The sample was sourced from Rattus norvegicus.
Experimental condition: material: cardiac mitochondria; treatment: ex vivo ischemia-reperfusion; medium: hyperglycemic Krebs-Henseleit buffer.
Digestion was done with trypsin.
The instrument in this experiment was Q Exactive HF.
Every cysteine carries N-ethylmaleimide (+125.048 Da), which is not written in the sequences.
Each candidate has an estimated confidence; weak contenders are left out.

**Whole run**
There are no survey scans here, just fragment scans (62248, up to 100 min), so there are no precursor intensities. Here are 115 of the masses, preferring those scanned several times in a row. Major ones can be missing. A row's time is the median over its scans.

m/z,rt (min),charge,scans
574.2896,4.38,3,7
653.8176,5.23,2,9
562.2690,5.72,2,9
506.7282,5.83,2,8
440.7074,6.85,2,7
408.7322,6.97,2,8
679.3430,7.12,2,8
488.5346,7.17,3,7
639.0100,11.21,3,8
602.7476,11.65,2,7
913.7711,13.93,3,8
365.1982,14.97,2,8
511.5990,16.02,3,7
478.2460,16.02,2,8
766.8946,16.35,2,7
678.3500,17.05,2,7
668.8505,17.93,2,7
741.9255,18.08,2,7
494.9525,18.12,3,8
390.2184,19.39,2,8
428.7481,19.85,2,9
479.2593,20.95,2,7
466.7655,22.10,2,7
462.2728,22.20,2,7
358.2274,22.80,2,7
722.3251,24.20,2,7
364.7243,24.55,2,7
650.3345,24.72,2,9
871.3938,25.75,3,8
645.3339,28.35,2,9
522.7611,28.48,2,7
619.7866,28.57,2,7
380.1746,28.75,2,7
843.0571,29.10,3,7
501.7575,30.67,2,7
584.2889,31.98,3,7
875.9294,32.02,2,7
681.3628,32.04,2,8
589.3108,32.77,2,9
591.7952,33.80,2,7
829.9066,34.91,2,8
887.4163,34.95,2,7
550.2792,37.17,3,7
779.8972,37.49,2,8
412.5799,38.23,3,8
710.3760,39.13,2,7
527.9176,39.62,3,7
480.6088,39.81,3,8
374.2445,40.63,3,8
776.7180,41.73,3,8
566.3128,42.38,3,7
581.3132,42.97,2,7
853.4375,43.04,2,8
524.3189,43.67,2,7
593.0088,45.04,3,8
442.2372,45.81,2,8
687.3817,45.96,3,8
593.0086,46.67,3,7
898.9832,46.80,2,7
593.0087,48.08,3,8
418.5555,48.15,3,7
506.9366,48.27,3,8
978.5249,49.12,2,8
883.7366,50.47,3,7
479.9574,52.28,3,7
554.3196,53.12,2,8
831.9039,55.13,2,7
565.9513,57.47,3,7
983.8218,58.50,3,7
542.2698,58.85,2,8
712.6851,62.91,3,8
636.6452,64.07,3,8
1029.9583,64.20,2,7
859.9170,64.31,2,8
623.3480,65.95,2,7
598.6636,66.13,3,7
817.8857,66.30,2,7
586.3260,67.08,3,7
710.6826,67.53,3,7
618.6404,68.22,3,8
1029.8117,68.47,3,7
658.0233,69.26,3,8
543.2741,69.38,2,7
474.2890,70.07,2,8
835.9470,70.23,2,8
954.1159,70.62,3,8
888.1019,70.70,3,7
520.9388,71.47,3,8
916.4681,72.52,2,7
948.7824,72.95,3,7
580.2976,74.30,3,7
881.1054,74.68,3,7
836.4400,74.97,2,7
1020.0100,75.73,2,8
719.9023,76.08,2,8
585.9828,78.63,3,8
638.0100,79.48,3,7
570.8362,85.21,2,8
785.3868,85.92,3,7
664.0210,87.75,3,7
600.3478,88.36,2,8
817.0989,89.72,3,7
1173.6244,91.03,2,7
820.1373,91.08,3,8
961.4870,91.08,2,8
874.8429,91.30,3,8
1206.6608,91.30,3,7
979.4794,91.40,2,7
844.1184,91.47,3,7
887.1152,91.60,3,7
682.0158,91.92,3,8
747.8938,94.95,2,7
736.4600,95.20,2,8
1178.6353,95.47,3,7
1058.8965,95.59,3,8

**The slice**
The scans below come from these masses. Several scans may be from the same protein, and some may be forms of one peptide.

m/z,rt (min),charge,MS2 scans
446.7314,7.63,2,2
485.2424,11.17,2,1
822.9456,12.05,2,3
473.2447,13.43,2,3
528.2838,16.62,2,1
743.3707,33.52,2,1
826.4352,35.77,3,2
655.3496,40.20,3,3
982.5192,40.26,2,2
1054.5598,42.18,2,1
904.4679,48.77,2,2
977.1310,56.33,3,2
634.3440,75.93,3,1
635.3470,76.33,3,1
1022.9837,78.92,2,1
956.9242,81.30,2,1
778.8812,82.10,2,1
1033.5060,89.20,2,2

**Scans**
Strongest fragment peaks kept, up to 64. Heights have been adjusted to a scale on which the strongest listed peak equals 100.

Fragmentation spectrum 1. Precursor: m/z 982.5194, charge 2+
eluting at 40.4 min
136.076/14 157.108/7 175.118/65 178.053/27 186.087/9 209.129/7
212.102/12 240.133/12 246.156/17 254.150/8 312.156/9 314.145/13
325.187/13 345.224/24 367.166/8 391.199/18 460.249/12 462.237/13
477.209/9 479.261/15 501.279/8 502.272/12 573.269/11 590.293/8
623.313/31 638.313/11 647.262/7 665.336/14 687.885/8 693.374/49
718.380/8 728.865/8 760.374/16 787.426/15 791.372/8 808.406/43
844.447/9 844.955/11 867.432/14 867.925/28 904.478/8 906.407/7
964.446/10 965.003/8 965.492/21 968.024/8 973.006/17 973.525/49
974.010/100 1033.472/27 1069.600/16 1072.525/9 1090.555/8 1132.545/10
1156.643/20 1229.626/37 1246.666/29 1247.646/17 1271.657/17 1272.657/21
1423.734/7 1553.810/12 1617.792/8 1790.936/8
Match: YLNAQKPLLDDSQFRR
Confidence: almost certain
From: Carnitine O-palmitoyltransferase 2, mitochondrial (Cpt2, P18886)
Peaks accounted for: 136.076 imm Y, 157.108 y1-H2O, 175.118 y1, 186.087 int(NA), 314.145 int(NAQ), 391.199 b3, 462.237 b4, 573.269 b5-NH3, 590.293 b5, 687.885 y11 2+, 693.374 y5, 718.380 b6, 787.426 y13 2+, 791.372 y6-NH3, 808.406 y6, 844.447 y14 2+, 844.955 y14 2+ isotope, 906.407 y7-NH3, 973.525 p-H2O 2+, 974.010 p-NH3 2+, 1156.643 b10, 1229.626 y10-NH3, 1246.666 y10, 1271.657 b11, 1272.657 b11 isotope

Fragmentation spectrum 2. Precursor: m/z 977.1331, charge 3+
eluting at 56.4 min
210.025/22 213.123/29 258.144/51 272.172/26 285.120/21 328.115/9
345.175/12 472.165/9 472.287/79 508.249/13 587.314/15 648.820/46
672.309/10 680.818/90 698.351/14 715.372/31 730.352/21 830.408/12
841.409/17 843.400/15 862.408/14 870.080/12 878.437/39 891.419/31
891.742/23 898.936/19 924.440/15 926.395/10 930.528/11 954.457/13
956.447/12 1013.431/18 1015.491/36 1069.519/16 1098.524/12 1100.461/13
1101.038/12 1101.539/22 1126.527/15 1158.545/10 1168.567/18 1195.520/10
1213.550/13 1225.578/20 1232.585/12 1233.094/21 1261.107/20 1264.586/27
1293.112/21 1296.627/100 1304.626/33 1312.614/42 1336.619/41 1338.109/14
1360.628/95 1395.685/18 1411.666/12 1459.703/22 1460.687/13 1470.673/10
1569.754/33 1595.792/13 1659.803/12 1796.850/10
Match: SAVSGPDDYLQHSIVPTM[Oxidation]HYQDSLPR
Confidence: almost certain
From: Carnitine O-palmitoyltransferase 2, mitochondrial (Cpt2, P18886)
Peaks accounted for: 258.144 b3, 272.172 y2, 328.115 int(PDD), 345.175 b4, 472.287 y4, 508.249 y8 2+, 587.314 y5, 648.820 y11-CH4SO 2+, 672.309 y11-NH3 2+, 680.818 y11 2+, 698.351 y6-NH3, 715.372 y6, 730.352 y12 2+, 830.408 y14 2+, 878.437 y7, 891.419 y23 3+, 898.936 y15 2+, 924.440 y24 3+, 954.457 y16-NH3 2+, 1015.491 y8, 1098.524 y9-CH4SO, 1101.038 y18 2+, 1101.539 y18 2+ isotope, 1158.545 y19 2+, 1261.107 y22-CH4SO 2+, 1264.586 y21 2+, 1293.112 y22 2+, 1296.627 y11-CH4SO, 1304.626 y23-CH4SO 2+, 1336.619 y23 2+, 1360.628 y11, 1459.703 y12, 1470.673 b14, 1569.754 b15, 1659.803 y14, 1796.850 y15

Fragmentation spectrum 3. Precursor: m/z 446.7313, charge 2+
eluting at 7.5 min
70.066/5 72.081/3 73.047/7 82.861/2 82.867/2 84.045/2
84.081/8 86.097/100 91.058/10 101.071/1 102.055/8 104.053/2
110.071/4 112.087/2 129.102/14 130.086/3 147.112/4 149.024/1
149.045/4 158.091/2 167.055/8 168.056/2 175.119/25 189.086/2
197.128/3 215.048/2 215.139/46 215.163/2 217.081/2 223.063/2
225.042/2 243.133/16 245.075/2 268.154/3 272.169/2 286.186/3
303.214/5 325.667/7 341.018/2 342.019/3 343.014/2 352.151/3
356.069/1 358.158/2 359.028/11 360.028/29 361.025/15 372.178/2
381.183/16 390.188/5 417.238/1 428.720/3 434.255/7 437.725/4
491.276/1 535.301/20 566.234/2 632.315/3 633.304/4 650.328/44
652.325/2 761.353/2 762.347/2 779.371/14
Match: LEDTMKR
Confidence: almost certain
From: Carnitine O-palmitoyltransferase 2, mitochondrial (Cpt2, P18886)
Peaks accounted for: 84.045 imm E-H2O, 84.081 imm K-NH3, 86.097 imm L/I, 102.055 imm E, 104.053 imm M, 112.087 imm R-NH3, 158.091 y1-NH3, 175.119 y1, 189.086 int(DT-CO), 215.139 a2, 217.081 int(DT), 243.133 b2, 245.075 int(ED), 268.154 y4 2+, 286.186 y2-NH3, 303.214 y2, 325.667 y5 2+, 358.158 b3, 381.183 y6-H2O 2+, 390.188 y6 2+, 434.255 y3, 437.725 p-H2O 2+, 535.301 y4, 632.315 y5-H2O, 633.304 y5-NH3, 650.328 y5, 761.353 y6-H2O, 762.347 y6-NH3, 779.371 y6

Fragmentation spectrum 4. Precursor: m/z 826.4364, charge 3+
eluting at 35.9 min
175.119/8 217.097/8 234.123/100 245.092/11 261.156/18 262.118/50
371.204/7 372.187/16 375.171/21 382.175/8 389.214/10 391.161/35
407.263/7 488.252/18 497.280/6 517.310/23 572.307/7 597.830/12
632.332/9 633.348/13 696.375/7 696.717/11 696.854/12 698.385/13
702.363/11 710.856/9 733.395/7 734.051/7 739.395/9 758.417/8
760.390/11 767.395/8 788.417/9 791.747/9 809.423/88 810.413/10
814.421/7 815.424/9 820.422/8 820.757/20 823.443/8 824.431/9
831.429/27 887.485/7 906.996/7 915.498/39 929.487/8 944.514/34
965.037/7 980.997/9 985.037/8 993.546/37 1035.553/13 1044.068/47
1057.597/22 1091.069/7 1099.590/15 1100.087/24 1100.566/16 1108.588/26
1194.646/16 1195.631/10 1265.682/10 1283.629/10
Match: NFETGVGKELHAHLLAQDKQNK
Confidence: almost certain
From: Carnitine O-palmitoyltransferase 2, mitochondrial (Cpt2, P18886)
Peaks accounted for: 234.123 a2, 245.092 b2-NH3, 261.156 y2, 262.118 b2, 371.204 y3-H2O, 372.187 y3-NH3, 389.214 y3, 391.161 b3, 517.310 y4, 597.830 y10 2+, 632.332 y5, 633.348 y11 2+, 710.856 b13 2+, 739.395 y20 3+, 758.417 y13 2+, 760.390 y6, 767.395 b14 2+, 788.417 y21 3+, 815.424 b15-NH3 2+, 820.422 p-H2O 3+, 820.757 p-NH3 3+, 831.429 y7, 906.996 y16-NH3 2+, 915.498 y16 2+, 944.514 y8, 965.037 y17 2+, 980.997 b18 2+, 985.037 y18-NH3 2+, 993.546 y18 2+, 1035.553 y19-NH3 2+, 1044.068 y19 2+, 1057.597 y9, 1099.590 y20-H2O 2+, 1100.087 y20-H2O 2+ isotope, 1100.566 b20-NH3 2+, 1108.588 y20 2+, 1194.646 y10, 1265.682 y11, 1283.629 b12

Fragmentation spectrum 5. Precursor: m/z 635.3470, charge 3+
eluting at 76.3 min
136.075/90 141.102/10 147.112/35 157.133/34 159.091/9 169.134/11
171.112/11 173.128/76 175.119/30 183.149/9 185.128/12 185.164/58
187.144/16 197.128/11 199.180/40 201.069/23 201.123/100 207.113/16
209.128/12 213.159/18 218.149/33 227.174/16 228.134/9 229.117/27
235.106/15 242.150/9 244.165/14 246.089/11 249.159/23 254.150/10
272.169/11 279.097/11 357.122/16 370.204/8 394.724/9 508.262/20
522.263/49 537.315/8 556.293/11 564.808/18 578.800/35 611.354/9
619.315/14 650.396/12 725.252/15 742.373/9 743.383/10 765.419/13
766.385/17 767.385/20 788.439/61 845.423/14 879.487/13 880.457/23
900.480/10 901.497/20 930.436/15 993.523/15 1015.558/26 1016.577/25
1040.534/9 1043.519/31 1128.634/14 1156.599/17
Match: VLGFCQLNLPSGKFPR at M+3
Confidence: about even
Alternatives: VLGFCQ[Deamidated]LNLPSGKFPR at M+2 [less likely]
The extra dalton could be deamidation or an isotope peak.
From: Sodium/potassium-transporting ATPase subunit alpha-2 (Atp1a2, P06686), if the peptide is right
Peaks accounted for (first sequence): 175.119 y1, 185.164 a2, 213.159 b2, 272.169 y2, 394.724 y7 2+, 788.439 y7, 1015.558 y9, 1128.634 y10

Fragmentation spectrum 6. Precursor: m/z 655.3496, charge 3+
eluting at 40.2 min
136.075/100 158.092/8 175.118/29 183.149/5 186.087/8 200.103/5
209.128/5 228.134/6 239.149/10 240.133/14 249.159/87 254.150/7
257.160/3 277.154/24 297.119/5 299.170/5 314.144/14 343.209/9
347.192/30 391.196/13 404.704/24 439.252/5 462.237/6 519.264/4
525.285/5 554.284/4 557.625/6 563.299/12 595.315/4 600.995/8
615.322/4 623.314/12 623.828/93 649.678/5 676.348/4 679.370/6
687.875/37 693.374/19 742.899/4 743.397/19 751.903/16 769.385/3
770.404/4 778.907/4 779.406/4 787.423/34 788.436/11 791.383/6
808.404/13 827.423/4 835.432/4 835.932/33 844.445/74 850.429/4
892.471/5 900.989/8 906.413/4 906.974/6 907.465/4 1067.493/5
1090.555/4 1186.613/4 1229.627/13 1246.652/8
Same neutral mass as scan 1, at another charge and at about the same time. Shared peaks include that scan's b4, y1, y5, y6, y10, y11 2+, y13 2+ and y14 2+.
Match: YLNAQKPLLDDSQFRR
Confidence: almost certain
From: Carnitine O-palmitoyltransferase 2, mitochondrial (Cpt2, P18886)
Peaks accounted for: 136.075 imm Y, 158.092 y1-NH3, 175.118 y1, 186.087 int(NA), 200.103 int(AQ), 228.134 int(LN), 249.159 a2, 257.160 int(QK), 277.154 b2, 299.170 int(LNA), 314.144 int(NAQ), 347.192 y5 2+, 391.196 b3, 404.704 y6 2+, 439.252 int(PLLD), 462.237 b4, 519.264 int(SQFR), 525.285 y13 3+, 554.284 int(PLLDD), 563.299 y14 3+, 600.995 y15 3+, 623.828 y10 2+, 649.678 p-NH3 3+, 676.348 y5-NH3, 687.875 y11 2+, 693.374 y5, 742.899 y12-H2O 2+, 743.397 y12-NH3 2+, 751.903 y12 2+, 778.907 y13-NH3 2+, 779.406 y13-NH3 2+ isotope, 787.423 y13 2+, 791.383 y6-NH3, 808.404 y6, 835.432 y14-H2O 2+, 835.932 y14-NH3 2+, 844.445 y14 2+, 892.471 y15-NH3 2+, 900.989 y15 2+, 1229.627 y10-NH3, 1246.652 y10

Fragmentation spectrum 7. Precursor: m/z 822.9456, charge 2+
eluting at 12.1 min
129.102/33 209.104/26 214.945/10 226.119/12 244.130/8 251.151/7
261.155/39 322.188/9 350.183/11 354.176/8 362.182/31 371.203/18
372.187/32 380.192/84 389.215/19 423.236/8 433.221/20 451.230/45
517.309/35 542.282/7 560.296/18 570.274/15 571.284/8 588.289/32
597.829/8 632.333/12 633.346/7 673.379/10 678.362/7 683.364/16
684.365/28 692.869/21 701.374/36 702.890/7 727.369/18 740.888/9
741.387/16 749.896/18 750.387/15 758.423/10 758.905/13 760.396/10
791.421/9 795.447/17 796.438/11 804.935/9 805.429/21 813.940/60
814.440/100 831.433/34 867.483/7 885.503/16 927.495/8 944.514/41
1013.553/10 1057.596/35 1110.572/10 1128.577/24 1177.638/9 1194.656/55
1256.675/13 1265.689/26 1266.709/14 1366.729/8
Against scan 4, the neutral mass is about 832.41 Da lighter. Recurring here: that scan's y7, y8, y9, y10, y10 2+, y11, y11 2+ and y13 2+. Moved by the same mass: that scan's b12 to 451.230 (b4 here).
Match: ELHAHLLAQDKQNK
Confidence: almost certain
From: Carnitine O-palmitoyltransferase 2, mitochondrial (Cpt2, P18886)
Peaks accounted for: 129.102 y1-H2O, 209.104 int(HA), 244.130 y2-NH3, 251.151 int(LH), 261.155 y2, 322.188 int(LHA), 362.182 b3-H2O, 371.203 y3-H2O, 372.187 y3-NH3, 380.192 b3, 389.215 y3, 423.236 a4, 433.221 b4-H2O, 451.230 b4, 517.309 y4, 560.296 a5, 570.274 b5-H2O, 588.289 b5, 597.829 y10 2+, 632.333 y5, 633.346 y11 2+, 673.379 a6, 683.364 b6-H2O, 684.365 b12-NH3 2+, 692.869 b12 2+, 701.374 b6, 740.888 b13-H2O 2+, 741.387 b13-NH3 2+, 749.896 b13 2+, 758.423 y13 2+, 760.396 y6, 796.438 b7-H2O, 813.940 p-H2O 2+, 814.440 p-NH3 2+, 831.433 y7, 867.483 b8-H2O, 885.503 b8, 927.495 y8-NH3, 944.514 y8, 1013.553 b9, 1057.596 y9, 1110.572 b10-H2O, 1128.577 b10, 1177.638 y10-NH3, 1194.656 y10, 1256.675 b11, 1265.689 y11, 1366.729 b12-H2O

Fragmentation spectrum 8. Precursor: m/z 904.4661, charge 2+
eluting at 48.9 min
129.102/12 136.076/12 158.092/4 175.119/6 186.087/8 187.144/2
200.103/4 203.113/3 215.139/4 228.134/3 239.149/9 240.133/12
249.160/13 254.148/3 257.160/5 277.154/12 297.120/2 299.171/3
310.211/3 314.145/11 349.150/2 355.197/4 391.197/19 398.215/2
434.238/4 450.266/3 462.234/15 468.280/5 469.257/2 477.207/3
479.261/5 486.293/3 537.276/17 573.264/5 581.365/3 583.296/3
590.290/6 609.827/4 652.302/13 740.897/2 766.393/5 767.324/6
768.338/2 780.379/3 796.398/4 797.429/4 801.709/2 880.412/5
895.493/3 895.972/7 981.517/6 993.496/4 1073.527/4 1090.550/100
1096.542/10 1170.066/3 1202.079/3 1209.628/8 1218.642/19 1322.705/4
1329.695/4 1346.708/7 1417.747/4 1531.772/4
Against scan 1, the neutral mass is about 156.11 Da lighter. Shared peaks include scan 1's b3, b4, b5 and y1. Shifted by that mass, divided by the ion's charge: that scan's y5 to 537.276 (y4 here), y6 to 652.302 (y5 here), y10 to 1090.550 (y9 here), y11 2+ to 609.827 (y10 2+ here), y14 2+ to 766.393 (y13 2+ here).
Match: YLNAQKPLLDDSQFR
Confidence: highly likely
From: Carnitine O-palmitoyltransferase 2, mitochondrial (Cpt2, P18886)
Peaks accounted for: 136.076 imm Y, 158.092 y1-NH3, 175.119 y1, 186.087 int(NA), 200.103 int(AQ), 228.134 int(LN), 249.160 a2, 257.160 int(QK), 277.154 b2, 299.171 int(LNA), 314.145 int(NAQ), 391.197 b3, 434.238 a4, 462.234 b4, 537.276 y4, 573.264 b5-NH3, 590.290 b5, 609.827 y10 2+, 652.302 y5, 766.393 y13 2+, 767.324 y6, 797.429 b7-H2O, 880.412 y7, 993.496 y8, 1073.527 y9-NH3, 1090.550 y9, 1218.642 y10, 1346.708 y11, 1417.747 y12, 1531.772 y13

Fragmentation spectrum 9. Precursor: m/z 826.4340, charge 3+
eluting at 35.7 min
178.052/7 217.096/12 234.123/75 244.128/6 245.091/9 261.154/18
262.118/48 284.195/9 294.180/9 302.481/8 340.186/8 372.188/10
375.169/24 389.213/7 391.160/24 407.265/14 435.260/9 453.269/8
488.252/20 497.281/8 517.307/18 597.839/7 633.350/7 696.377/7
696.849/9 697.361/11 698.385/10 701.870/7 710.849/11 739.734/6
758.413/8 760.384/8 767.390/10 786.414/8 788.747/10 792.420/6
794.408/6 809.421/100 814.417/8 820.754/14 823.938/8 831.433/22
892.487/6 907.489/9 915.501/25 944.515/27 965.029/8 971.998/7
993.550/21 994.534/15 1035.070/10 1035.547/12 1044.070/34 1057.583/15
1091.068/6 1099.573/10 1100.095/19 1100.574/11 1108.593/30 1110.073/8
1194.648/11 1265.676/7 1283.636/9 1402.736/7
The same precursor as scan 4 and at about the same time. Recurring here: scan 4's y11, y11 2+, y13 2+, y16 2+, y17 2+, y18 2+, y19 2+ and y20 2+.
Match: NFETGVGKELHAHLLAQDKQNK
Confidence: almost certain
From: Carnitine O-palmitoyltransferase 2, mitochondrial (Cpt2, P18886)
Peaks accounted for: 234.123 a2, 244.128 y2-NH3, 245.091 b2-NH3, 261.154 y2, 262.118 b2, 372.188 y3-NH3, 389.213 y3, 391.160 b3, 517.307 y4, 597.839 y10 2+, 633.350 y11 2+, 696.377 y19 3+, 701.870 y12 2+, 710.849 b13 2+, 758.413 y13 2+, 760.384 y6, 767.390 b14 2+, 814.417 y7-NH3, 820.754 p-NH3 3+, 823.938 b15 2+, 831.433 y7, 915.501 y16 2+, 944.515 y8, 965.029 y17 2+, 971.998 b18-H2O 2+, 993.550 y18 2+, 1035.070 y19-H2O 2+, 1035.547 y19-NH3 2+, 1044.070 y19 2+, 1057.583 y9, 1099.573 y20-H2O 2+, 1100.095 y20-NH3 2+, 1100.574 b20-NH3 2+, 1108.593 y20 2+, 1194.648 y10, 1265.676 y11, 1283.636 b12, 1402.736 y12

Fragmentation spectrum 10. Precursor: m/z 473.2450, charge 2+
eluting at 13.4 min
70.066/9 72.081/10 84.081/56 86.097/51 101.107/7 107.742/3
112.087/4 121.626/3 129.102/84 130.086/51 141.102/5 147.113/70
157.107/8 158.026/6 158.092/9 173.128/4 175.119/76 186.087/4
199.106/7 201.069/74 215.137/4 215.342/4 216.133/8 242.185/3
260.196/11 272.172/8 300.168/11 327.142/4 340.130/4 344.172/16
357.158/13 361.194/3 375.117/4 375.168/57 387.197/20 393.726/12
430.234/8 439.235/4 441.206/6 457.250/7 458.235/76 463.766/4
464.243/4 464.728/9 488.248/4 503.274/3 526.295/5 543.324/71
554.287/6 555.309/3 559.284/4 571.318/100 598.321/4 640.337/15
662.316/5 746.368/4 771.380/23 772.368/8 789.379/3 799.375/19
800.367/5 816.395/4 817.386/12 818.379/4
Match: RTEALCK
Confidence: almost certain
From: Carnitine O-palmitoyltransferase 2, mitochondrial (Cpt2, P18886)
Peaks accounted for: 84.081 imm K-NH3, 86.097 imm L/I, 101.107 imm K, 112.087 imm R-NH3, 129.102 y1-H2O, 130.086 y1-NH3, 147.113 y1, 357.158 y2-H2O, 375.168 y2, 387.197 b3, 441.206 b4-NH3, 458.235 b4, 464.243 p-H2O 2+, 464.728 p-NH3 2+, 488.248 y3, 543.324 a5, 554.287 b5-NH3, 559.284 y4, 571.318 b5, 771.380 a6, 789.379 y6, 799.375 b6

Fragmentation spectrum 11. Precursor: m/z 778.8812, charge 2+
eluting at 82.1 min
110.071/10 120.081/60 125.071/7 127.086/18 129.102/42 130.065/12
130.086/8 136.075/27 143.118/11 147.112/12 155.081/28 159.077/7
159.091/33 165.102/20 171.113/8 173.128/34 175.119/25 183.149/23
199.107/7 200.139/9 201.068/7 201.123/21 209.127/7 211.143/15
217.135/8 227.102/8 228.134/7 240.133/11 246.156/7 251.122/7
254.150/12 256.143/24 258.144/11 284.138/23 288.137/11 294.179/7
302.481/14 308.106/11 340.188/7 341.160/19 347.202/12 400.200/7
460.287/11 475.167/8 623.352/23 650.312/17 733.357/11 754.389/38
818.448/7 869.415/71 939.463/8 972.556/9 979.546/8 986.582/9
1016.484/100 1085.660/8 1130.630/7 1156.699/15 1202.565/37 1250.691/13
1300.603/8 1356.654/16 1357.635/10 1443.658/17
Match: ISGPWFDMYLTAR
Confidence: almost certain
From: Carnitine O-palmitoyltransferase 2, mitochondrial (Cpt2, P18886)
Peaks accounted for: 120.081 imm F, 127.086 int(GP-CO), 136.075 imm Y, 155.081 int(GP), 159.091 imm W, 173.128 a2, 175.119 y1, 201.123 b2, 240.133 b3-H2O, 246.156 y2, 256.143 int(PW-CO), 258.144 b3, 284.138 int(PW), 341.160 int(GPW), 347.202 y3, 460.287 y4, 623.352 y5, 650.312 y10 2+, 754.389 y6, 869.415 y7, 1016.484 y8, 1202.565 y9, 1443.658 y12

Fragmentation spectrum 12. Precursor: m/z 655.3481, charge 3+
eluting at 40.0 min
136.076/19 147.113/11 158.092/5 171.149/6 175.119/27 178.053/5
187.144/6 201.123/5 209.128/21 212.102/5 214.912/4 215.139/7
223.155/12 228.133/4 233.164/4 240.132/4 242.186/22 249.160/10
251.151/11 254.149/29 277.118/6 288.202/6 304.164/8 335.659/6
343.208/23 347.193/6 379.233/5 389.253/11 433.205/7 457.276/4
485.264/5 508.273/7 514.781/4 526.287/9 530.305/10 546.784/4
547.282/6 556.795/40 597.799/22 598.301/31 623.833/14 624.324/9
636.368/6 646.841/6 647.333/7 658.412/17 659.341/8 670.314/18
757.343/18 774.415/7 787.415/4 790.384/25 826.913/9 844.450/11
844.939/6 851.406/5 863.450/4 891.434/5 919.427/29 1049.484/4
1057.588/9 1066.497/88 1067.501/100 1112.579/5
Same neutral mass as scan 1, at another charge and at about the same time. Recurring here: scan 1's y1, y13 2+ and y14 2+.
Match: YLNAQKPLLDDSQFRR
Confidence: highly likely
From: Carnitine O-palmitoyltransferase 2, mitochondrial (Cpt2, P18886)
Peaks accounted for: 136.076 imm Y, 158.092 y1-NH3, 175.119 y1, 249.160 a2, 347.193 y5 2+, 623.833 y10 2+, 787.415 y13 2+, 790.384 y6-H2O, 844.450 y14 2+
Probably co-isolated: IKFEMEQNLR (2+, m/z 654.34): 242.186 b2, 288.202 y2, 389.253 b3, 530.305 y4, 919.427 y7, 1066.497 y8

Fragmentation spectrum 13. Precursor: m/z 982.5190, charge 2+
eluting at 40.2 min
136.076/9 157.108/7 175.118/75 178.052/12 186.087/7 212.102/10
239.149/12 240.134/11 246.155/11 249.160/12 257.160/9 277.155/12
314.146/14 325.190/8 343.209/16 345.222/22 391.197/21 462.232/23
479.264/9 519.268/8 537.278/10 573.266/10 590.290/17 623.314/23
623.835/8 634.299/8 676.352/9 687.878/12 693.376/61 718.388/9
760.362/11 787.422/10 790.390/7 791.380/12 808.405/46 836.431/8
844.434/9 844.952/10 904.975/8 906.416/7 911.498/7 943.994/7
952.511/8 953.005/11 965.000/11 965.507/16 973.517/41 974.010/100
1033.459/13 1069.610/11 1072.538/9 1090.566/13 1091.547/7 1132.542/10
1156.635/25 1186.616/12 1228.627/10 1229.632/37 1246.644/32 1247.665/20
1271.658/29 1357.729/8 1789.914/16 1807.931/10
Same precursor as scan 1 and at about the same time. The peaks in common include that scan's b11, y1, y5, y6, y10, y11 2+, y13 2+ and y14 2+.
Match: YLNAQKPLLDDSQFRR
Confidence: almost certain
From: Carnitine O-palmitoyltransferase 2, mitochondrial (Cpt2, P18886)
Peaks accounted for: 136.076 imm Y, 157.108 y1-H2O, 175.118 y1, 186.087 int(NA), 249.160 a2, 257.160 int(QK), 277.155 b2, 314.146 int(NAQ), 391.197 b3, 462.232 b4, 519.268 int(SQFR), 573.266 b5-NH3, 590.290 b5, 623.835 y10 2+, 676.352 y5-NH3, 687.878 y11 2+, 693.376 y5, 718.388 b6, 787.422 y13 2+, 790.390 y6-H2O, 791.380 y6-NH3, 808.405 y6, 844.434 y14 2+, 911.498 b8-NH3, 973.517 p-H2O 2+, 974.010 p-NH3 2+, 1156.635 b10, 1228.627 y10-H2O, 1229.632 y10-NH3, 1246.644 y10, 1271.658 b11, 1357.729 y11-NH3, 1789.914 b15

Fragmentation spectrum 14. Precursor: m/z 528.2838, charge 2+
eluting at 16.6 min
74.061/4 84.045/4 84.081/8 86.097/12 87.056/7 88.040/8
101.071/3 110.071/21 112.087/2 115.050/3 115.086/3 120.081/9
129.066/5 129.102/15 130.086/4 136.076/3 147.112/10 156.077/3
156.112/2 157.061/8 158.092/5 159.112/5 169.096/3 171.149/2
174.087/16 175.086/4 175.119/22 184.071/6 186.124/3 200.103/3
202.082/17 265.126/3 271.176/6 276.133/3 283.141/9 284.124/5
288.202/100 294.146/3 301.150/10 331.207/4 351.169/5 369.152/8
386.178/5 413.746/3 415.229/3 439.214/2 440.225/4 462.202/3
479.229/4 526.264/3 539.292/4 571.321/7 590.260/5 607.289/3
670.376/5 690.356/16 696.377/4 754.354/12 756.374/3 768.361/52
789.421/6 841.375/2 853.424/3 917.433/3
Match: GGDRVPADLR
Confidence: highly likely
Alternatives: GGDRVPADIR [less likely]
These differ only by I and L, which have the same mass.
From: Sodium/potassium-transporting ATPase subunit alpha-2 (Atp1a2, P06686) (or a close relative)
Peaks accounted for (first sequence): 86.097 imm L/I, 87.056 a2, 88.040 imm D, 112.087 imm R-NH3, 115.050 b2, 158.092 y1-NH3, 169.096 int(PA), 175.119 y1, 202.082 a3, 271.176 y2-NH3, 283.141 b6-NH3 2+, 284.124 int(PAD), 288.202 y2, 369.152 b4-NH3, 386.178 b4, 413.746 y7 2+, 571.321 y5, 768.361 b8
Probably co-isolated: NSVFQQGM[Oxidation]K (2+, m/z 527.75): 147.112 y1, 294.146 y2, 301.150 b3, 351.169 y3, 479.229 y4, 607.289 y5, 754.354 y6, 853.424 y7

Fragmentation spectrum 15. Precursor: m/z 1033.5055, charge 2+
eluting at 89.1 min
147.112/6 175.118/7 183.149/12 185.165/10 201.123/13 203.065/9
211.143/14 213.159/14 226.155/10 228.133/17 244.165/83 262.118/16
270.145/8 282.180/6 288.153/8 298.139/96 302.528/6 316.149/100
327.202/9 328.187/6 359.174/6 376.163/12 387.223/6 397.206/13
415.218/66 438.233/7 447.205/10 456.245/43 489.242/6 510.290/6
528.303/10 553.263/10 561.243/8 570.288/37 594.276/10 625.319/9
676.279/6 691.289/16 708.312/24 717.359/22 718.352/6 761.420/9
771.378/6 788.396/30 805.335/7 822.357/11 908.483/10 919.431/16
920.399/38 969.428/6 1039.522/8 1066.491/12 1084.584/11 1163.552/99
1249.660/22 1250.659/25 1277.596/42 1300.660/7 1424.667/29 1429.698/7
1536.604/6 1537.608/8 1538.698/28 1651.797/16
Match: DSIVLNFNPFMAFNPDPK
Confidence: almost certain
From: Carnitine O-palmitoyltransferase 2, mitochondrial (Cpt2, P18886)
Peaks accounted for: 147.112 y1, 185.165 int(IV-CO), 201.123 int(SI), 203.065 b2, 213.159 int(IV), 226.155 y2-H2O, 228.133 int(LN), 244.165 y2, 262.118 int(NF), 288.153 a3, 298.139 b3-H2O, 316.149 b3, 327.202 int(VLN), 376.163 int(NFN), 387.223 a4, 397.206 b4-H2O, 415.218 b4, 438.233 y4-H2O, 447.205 int(PFMA), 456.245 y4, 489.242 int(LNFN), 510.290 b5-H2O, 528.303 b5, 553.263 y5-NH3, 570.288 y5, 594.276 int(PFMAF), 625.319 b6-NH3, 708.312 int(PFMAFN), 717.359 y6, 788.396 y7, 919.431 y8, 1066.491 y9, 1163.552 y10, 1277.596 y11, 1424.667 y12, 1538.698 y13, 1651.797 y14
Probably co-isolated: DISVLQCHGDCDPLVPLMFGSLTVER (3+, m/z 1032.17): 175.118 y1, 908.483 y8, 1039.522 y9, 1249.660 y11, 1536.604 b12

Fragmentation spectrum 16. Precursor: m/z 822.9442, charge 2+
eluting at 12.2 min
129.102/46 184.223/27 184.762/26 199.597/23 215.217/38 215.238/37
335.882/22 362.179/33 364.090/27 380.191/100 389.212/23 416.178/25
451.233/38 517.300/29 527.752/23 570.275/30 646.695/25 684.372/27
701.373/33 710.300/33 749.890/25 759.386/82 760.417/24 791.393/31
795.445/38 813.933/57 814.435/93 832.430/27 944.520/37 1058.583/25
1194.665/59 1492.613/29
The same precursor as scan 7 and at about the same time. Recurring here: that scan's b3, b4, b6, b13 2+, y3, y4, y8 and y10.
Match: ELHAHLLAQDKQNK
Confidence: highly likely
From: Carnitine O-palmitoyltransferase 2, mitochondrial (Cpt2, P18886)
Peaks accounted for: 129.102 y1-H2O, 362.179 b3-H2O, 380.191 b3, 389.212 y3, 451.233 b4, 517.300 y4, 570.275 b5-H2O, 701.373 b6, 749.890 b13 2+, 813.933 p-H2O 2+, 814.435 p-NH3 2+, 944.520 y8, 1194.665 y10

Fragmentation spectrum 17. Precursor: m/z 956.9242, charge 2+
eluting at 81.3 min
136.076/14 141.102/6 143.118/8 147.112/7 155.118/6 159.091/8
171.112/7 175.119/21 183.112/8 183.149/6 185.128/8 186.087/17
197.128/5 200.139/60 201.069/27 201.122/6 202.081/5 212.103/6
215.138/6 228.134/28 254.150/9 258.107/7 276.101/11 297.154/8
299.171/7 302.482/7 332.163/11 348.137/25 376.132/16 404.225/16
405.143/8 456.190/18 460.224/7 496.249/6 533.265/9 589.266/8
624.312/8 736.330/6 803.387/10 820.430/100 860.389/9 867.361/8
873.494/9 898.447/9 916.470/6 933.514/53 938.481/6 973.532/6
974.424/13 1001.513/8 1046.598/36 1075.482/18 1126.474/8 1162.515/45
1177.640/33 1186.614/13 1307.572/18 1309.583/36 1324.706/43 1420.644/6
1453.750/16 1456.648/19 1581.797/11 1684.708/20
Match: NICFFSTNCVEGTAR at M+1
Confidence: almost certain
From: Sodium/potassium-transporting ATPase subunit alpha-2 (Atp1a2, P06686)
Peaks accounted for: 175.119 y1, 200.139 a2, 228.134 b2, 404.225 y4, 456.190 b3, 533.265 y5, 860.389 y7, 1075.482 y9, 1162.515 y10, 1309.583 y11, 1456.648 y12, 1684.708 y13

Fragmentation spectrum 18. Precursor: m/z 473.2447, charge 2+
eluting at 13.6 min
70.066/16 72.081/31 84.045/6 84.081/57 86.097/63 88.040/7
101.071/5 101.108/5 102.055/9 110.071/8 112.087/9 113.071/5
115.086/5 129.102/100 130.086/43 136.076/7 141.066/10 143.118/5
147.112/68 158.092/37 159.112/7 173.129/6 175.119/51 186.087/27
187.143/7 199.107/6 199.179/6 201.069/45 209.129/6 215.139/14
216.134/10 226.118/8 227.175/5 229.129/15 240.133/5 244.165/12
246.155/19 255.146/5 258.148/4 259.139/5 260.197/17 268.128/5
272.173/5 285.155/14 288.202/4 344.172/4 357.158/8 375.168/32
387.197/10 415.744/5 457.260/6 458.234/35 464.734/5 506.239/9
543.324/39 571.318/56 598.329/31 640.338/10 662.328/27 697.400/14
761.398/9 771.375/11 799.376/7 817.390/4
The same precursor as scan 10 and at about the same time. Shared peaks include scan 10's b3, b4, b5, b6, y1 and y2.
Match: RTEALCK
Confidence: highly likely
From: Carnitine O-palmitoyltransferase 2, mitochondrial (Cpt2, P18886)
Peaks accounted for: 84.045 imm E-H2O, 84.081 imm K-NH3, 86.097 imm L/I, 101.108 imm K, 102.055 imm E, 112.087 imm R-NH3, 129.102 y1-H2O, 130.086 y1-NH3, 147.112 y1, 357.158 y2-H2O, 375.168 y2, 387.197 b3, 458.234 b4, 464.734 p-NH3 2+, 543.324 a5, 571.318 b5, 771.375 y6-H2O, 799.376 b6

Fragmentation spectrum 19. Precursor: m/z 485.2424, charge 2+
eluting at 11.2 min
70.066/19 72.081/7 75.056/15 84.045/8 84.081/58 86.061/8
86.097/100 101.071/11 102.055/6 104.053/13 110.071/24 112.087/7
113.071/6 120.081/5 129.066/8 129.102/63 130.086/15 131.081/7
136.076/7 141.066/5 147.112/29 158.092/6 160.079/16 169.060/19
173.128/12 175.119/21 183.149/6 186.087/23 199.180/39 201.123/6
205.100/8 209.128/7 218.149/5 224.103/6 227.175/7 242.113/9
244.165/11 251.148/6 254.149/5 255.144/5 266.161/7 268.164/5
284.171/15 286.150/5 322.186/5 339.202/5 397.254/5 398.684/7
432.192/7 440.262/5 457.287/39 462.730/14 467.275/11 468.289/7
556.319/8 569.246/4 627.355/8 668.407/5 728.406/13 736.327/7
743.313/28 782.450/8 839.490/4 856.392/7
Match: IISSHGCK
Confidence: highly likely
From: Sodium/potassium-transporting ATPase subunit alpha-2 (Atp1a2, P06686)
Peaks accounted for: 84.081 imm K-NH3, 86.097 imm L/I, 110.071 imm H, 129.102 y1-H2O, 130.086 y1-NH3, 147.112 y1, 199.180 a2, 227.175 b2, 432.192 y3, 569.246 y4, 743.313 y6, 856.392 y7
Probably co-isolated: GQNSLALHK (2+, m/z 484.27): 186.087 b2, 284.171 y2, 397.254 y3, 468.289 y4, 668.407 y6, 782.450 y7

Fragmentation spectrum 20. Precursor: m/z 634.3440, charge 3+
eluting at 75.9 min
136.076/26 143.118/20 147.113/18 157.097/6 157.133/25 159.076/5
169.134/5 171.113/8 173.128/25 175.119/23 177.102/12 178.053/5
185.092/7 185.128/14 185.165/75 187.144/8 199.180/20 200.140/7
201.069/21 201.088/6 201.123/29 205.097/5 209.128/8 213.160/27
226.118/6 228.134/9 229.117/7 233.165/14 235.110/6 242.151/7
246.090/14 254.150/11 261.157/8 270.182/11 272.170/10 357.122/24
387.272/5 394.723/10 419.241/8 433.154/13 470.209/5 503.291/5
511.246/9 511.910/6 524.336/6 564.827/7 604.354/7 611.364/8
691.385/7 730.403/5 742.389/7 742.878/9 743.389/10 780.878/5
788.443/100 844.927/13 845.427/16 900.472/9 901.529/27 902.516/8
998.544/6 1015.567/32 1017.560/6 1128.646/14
Match: VLGFCQLNLPSGKFPR
Confidence: almost certain
From: Sodium/potassium-transporting ATPase subunit alpha-2 (Atp1a2, P06686)
Peaks accounted for: 143.118 int(LG-CO), 157.097 int(PS-CO), 171.113 int(LG), 175.119 y1, 177.102 int(GF-CO), 185.092 int(PS), 185.165 a2, 200.140 int(LN-CO), 205.097 int(GF), 213.160 b2, 228.134 int(LN), 242.151 int(QL), 270.182 b3, 272.170 y2, 357.122 int(CQ), 394.723 y7 2+, 419.241 y3, 433.154 int(GFC), 470.209 int(CQL), 564.827 y10 2+, 604.354 y5, 691.385 y6, 742.878 y12 2+, 788.443 y7, 844.927 y14 2+, 845.427 y14 2+ isotope, 901.529 y8, 998.544 y9-NH3, 1015.567 y9, 1128.646 y10

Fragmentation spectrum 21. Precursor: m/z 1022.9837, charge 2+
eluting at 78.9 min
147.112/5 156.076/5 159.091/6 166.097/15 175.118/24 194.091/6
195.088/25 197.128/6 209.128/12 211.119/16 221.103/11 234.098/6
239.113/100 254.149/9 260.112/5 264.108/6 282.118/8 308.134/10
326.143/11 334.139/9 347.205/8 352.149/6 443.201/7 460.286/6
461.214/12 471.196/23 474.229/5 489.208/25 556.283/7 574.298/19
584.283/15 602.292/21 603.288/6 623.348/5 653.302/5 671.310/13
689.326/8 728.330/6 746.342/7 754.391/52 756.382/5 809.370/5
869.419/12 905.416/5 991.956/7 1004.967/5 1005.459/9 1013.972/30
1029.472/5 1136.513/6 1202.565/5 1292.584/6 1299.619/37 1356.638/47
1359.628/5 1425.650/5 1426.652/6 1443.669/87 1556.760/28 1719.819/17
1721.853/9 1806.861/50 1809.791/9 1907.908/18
Compared with scan 11, the neutral mass is about 488.20 Da heavier. Shared peaks include that scan's y1, y3, y4, y5, y6, y7, y9 and y12. Shifted by that mass: scan 11's b2 to 689.326 (b6 here), b3 to 746.342 (b7 here).
Match: HTSYISGPWFDMYLTAR
Confidence: almost certain
From: Carnitine O-palmitoyltransferase 2, mitochondrial (Cpt2, P18886)
Peaks accounted for: 159.091 imm W, 175.118 y1, 211.119 a2, 221.103 b2-H2O, 239.113 b2, 308.134 b3-H2O, 326.143 b3, 334.139 int(TSY-H2O), 347.205 y3, 352.149 int(TSY), 460.286 y4, 461.214 a4, 471.196 b4-H2O, 489.208 b4, 574.298 a5, 584.283 b5-H2O, 602.292 b5, 623.348 y5, 671.310 b6-H2O, 689.326 b6, 728.330 b7-H2O, 746.342 b7, 754.391 y6, 869.419 y7, 1013.972 p-H2O 2+, 1029.472 b9, 1202.565 y9, 1299.619 y10, 1356.638 y11, 1425.650 y12-H2O, 1426.652 y12-NH3, 1443.669 y12, 1556.760 y13, 1719.819 y14, 1806.861 y15, 1907.908 y16

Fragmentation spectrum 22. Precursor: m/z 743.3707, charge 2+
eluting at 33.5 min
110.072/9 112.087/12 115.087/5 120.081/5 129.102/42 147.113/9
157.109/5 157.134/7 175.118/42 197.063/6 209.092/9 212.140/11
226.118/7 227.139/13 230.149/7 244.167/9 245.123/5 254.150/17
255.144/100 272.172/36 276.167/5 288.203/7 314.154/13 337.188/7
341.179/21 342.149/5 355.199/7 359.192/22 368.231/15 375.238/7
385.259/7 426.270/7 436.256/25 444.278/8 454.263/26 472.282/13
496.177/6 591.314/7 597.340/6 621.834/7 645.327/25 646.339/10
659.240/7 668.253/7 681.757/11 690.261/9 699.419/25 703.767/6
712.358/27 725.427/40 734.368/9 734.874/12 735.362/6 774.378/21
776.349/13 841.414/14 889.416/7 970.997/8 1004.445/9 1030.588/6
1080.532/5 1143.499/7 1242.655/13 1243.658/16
Match: [Acetyl]-ALVRDDEPAAGSSR
Confidence: almost certain
From: Rab11 family-interacting protein 5 (Rab11fip5, A0A0G2K1W1)
Peaks accounted for: 112.087 imm R-NH3, 157.109 y1-H2O, 175.118 y1, 227.139 b2, 245.123 y2-NH3, 597.340 b5, 645.327 y7, 712.358 b6, 734.368 p-H2O 2+, 734.874 p-H2O 2+ isotope, 774.378 y8, 841.414 b7, 889.416 y9, 1004.445 y10, 1080.532 b10, 1143.499 y11-NH3

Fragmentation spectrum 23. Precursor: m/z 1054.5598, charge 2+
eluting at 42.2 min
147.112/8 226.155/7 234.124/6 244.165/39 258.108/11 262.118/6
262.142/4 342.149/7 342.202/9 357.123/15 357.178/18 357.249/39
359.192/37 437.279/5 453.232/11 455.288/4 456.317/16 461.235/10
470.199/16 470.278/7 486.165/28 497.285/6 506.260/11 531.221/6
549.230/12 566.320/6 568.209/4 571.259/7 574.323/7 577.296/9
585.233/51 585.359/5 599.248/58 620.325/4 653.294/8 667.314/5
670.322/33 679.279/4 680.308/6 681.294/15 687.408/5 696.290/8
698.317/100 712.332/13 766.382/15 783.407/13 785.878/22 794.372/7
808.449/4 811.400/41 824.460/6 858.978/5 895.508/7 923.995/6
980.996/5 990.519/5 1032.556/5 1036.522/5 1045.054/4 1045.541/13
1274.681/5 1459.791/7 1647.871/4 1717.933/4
Match: NFETGVGKELHAHLLAQDK at M+1
Confidence: almost certain
From: Carnitine O-palmitoyltransferase 2, mitochondrial (Cpt2, P18886)
Peaks accounted for: 147.112 y1, 234.124 a2, 262.118 b2, 262.142 y2, 461.235 y4, 531.221 b5-H2O, 549.230 b5, 574.323 y5, 687.408 y6, 808.449 y15 2+, 824.460 y7, 858.978 y16 2+, 895.508 y8, 980.996 b18 2+, 1032.556 y9, 1045.054 p-H2O 2+, 1045.541 p-NH3 2+, 1274.681 y11, 1459.791 y13

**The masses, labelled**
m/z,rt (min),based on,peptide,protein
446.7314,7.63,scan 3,LEDTMKR,Cpt2
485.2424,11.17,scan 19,IISSHGCK,Atp1a2
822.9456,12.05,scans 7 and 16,ELHAHLLAQDKQNK,Cpt2
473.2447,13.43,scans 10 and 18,RTEALCK,Cpt2
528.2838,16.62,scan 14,GGDRVPADLR,Atp1a2 (or a close relative)
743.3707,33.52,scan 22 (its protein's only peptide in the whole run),[Acetyl]-ALVRDDEPAAGSSR,Rab11fip5 (rests on one peptide)
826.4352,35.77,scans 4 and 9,NFETGVGKELHAHLLAQDKQNK,Cpt2
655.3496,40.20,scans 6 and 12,YLNAQKPLLDDSQFRR,Cpt2
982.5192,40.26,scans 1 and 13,YLNAQKPLLDDSQFRR,Cpt2
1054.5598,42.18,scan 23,NFETGVGKELHAHLLAQDK at M+1,Cpt2
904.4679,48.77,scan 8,YLNAQKPLLDDSQFR,Cpt2
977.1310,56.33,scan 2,SAVSGPDDYLQHSIVPTM[Oxidation]HYQDSLPR,Cpt2
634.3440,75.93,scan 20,VLGFCQLNLPSGKFPR,Atp1a2
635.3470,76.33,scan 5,VLGFCQLNLPSGKFPR at M+3 (only a guess),"Atp1a2, if the peptide is right"
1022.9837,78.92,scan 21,HTSYISGPWFDMYLTAR,Cpt2
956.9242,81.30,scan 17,NICFFSTNCVEGTAR at M+1,Atp1a2
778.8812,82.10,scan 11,ISGPWFDMYLTAR,Cpt2
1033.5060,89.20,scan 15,DSIVLNFNPFMAFNPDPK,Cpt2

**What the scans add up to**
- Scans 1, 2, 3, 4, 6, 7, 8, 9, 10, 11, 12, 13, 15, 16, 18, 21 and 23: 11 peptides of Carnitine O-palmitoyltransferase 2, mitochondrial (Cpt2, P18886). These scans cover residues 26-51 and 57-142 of its 658 residues.
- Scans 14, 17, 19 and 20: 4 peptides of Sodium/potassium-transporting ATPase subunit alpha-2 (Atp1a2, P06686). These scans cover residues 193-210, 239-253 and 549-564 of its 1020 residues. 1 of the peptides could also come from a close relative. Scan 5 may belong here too.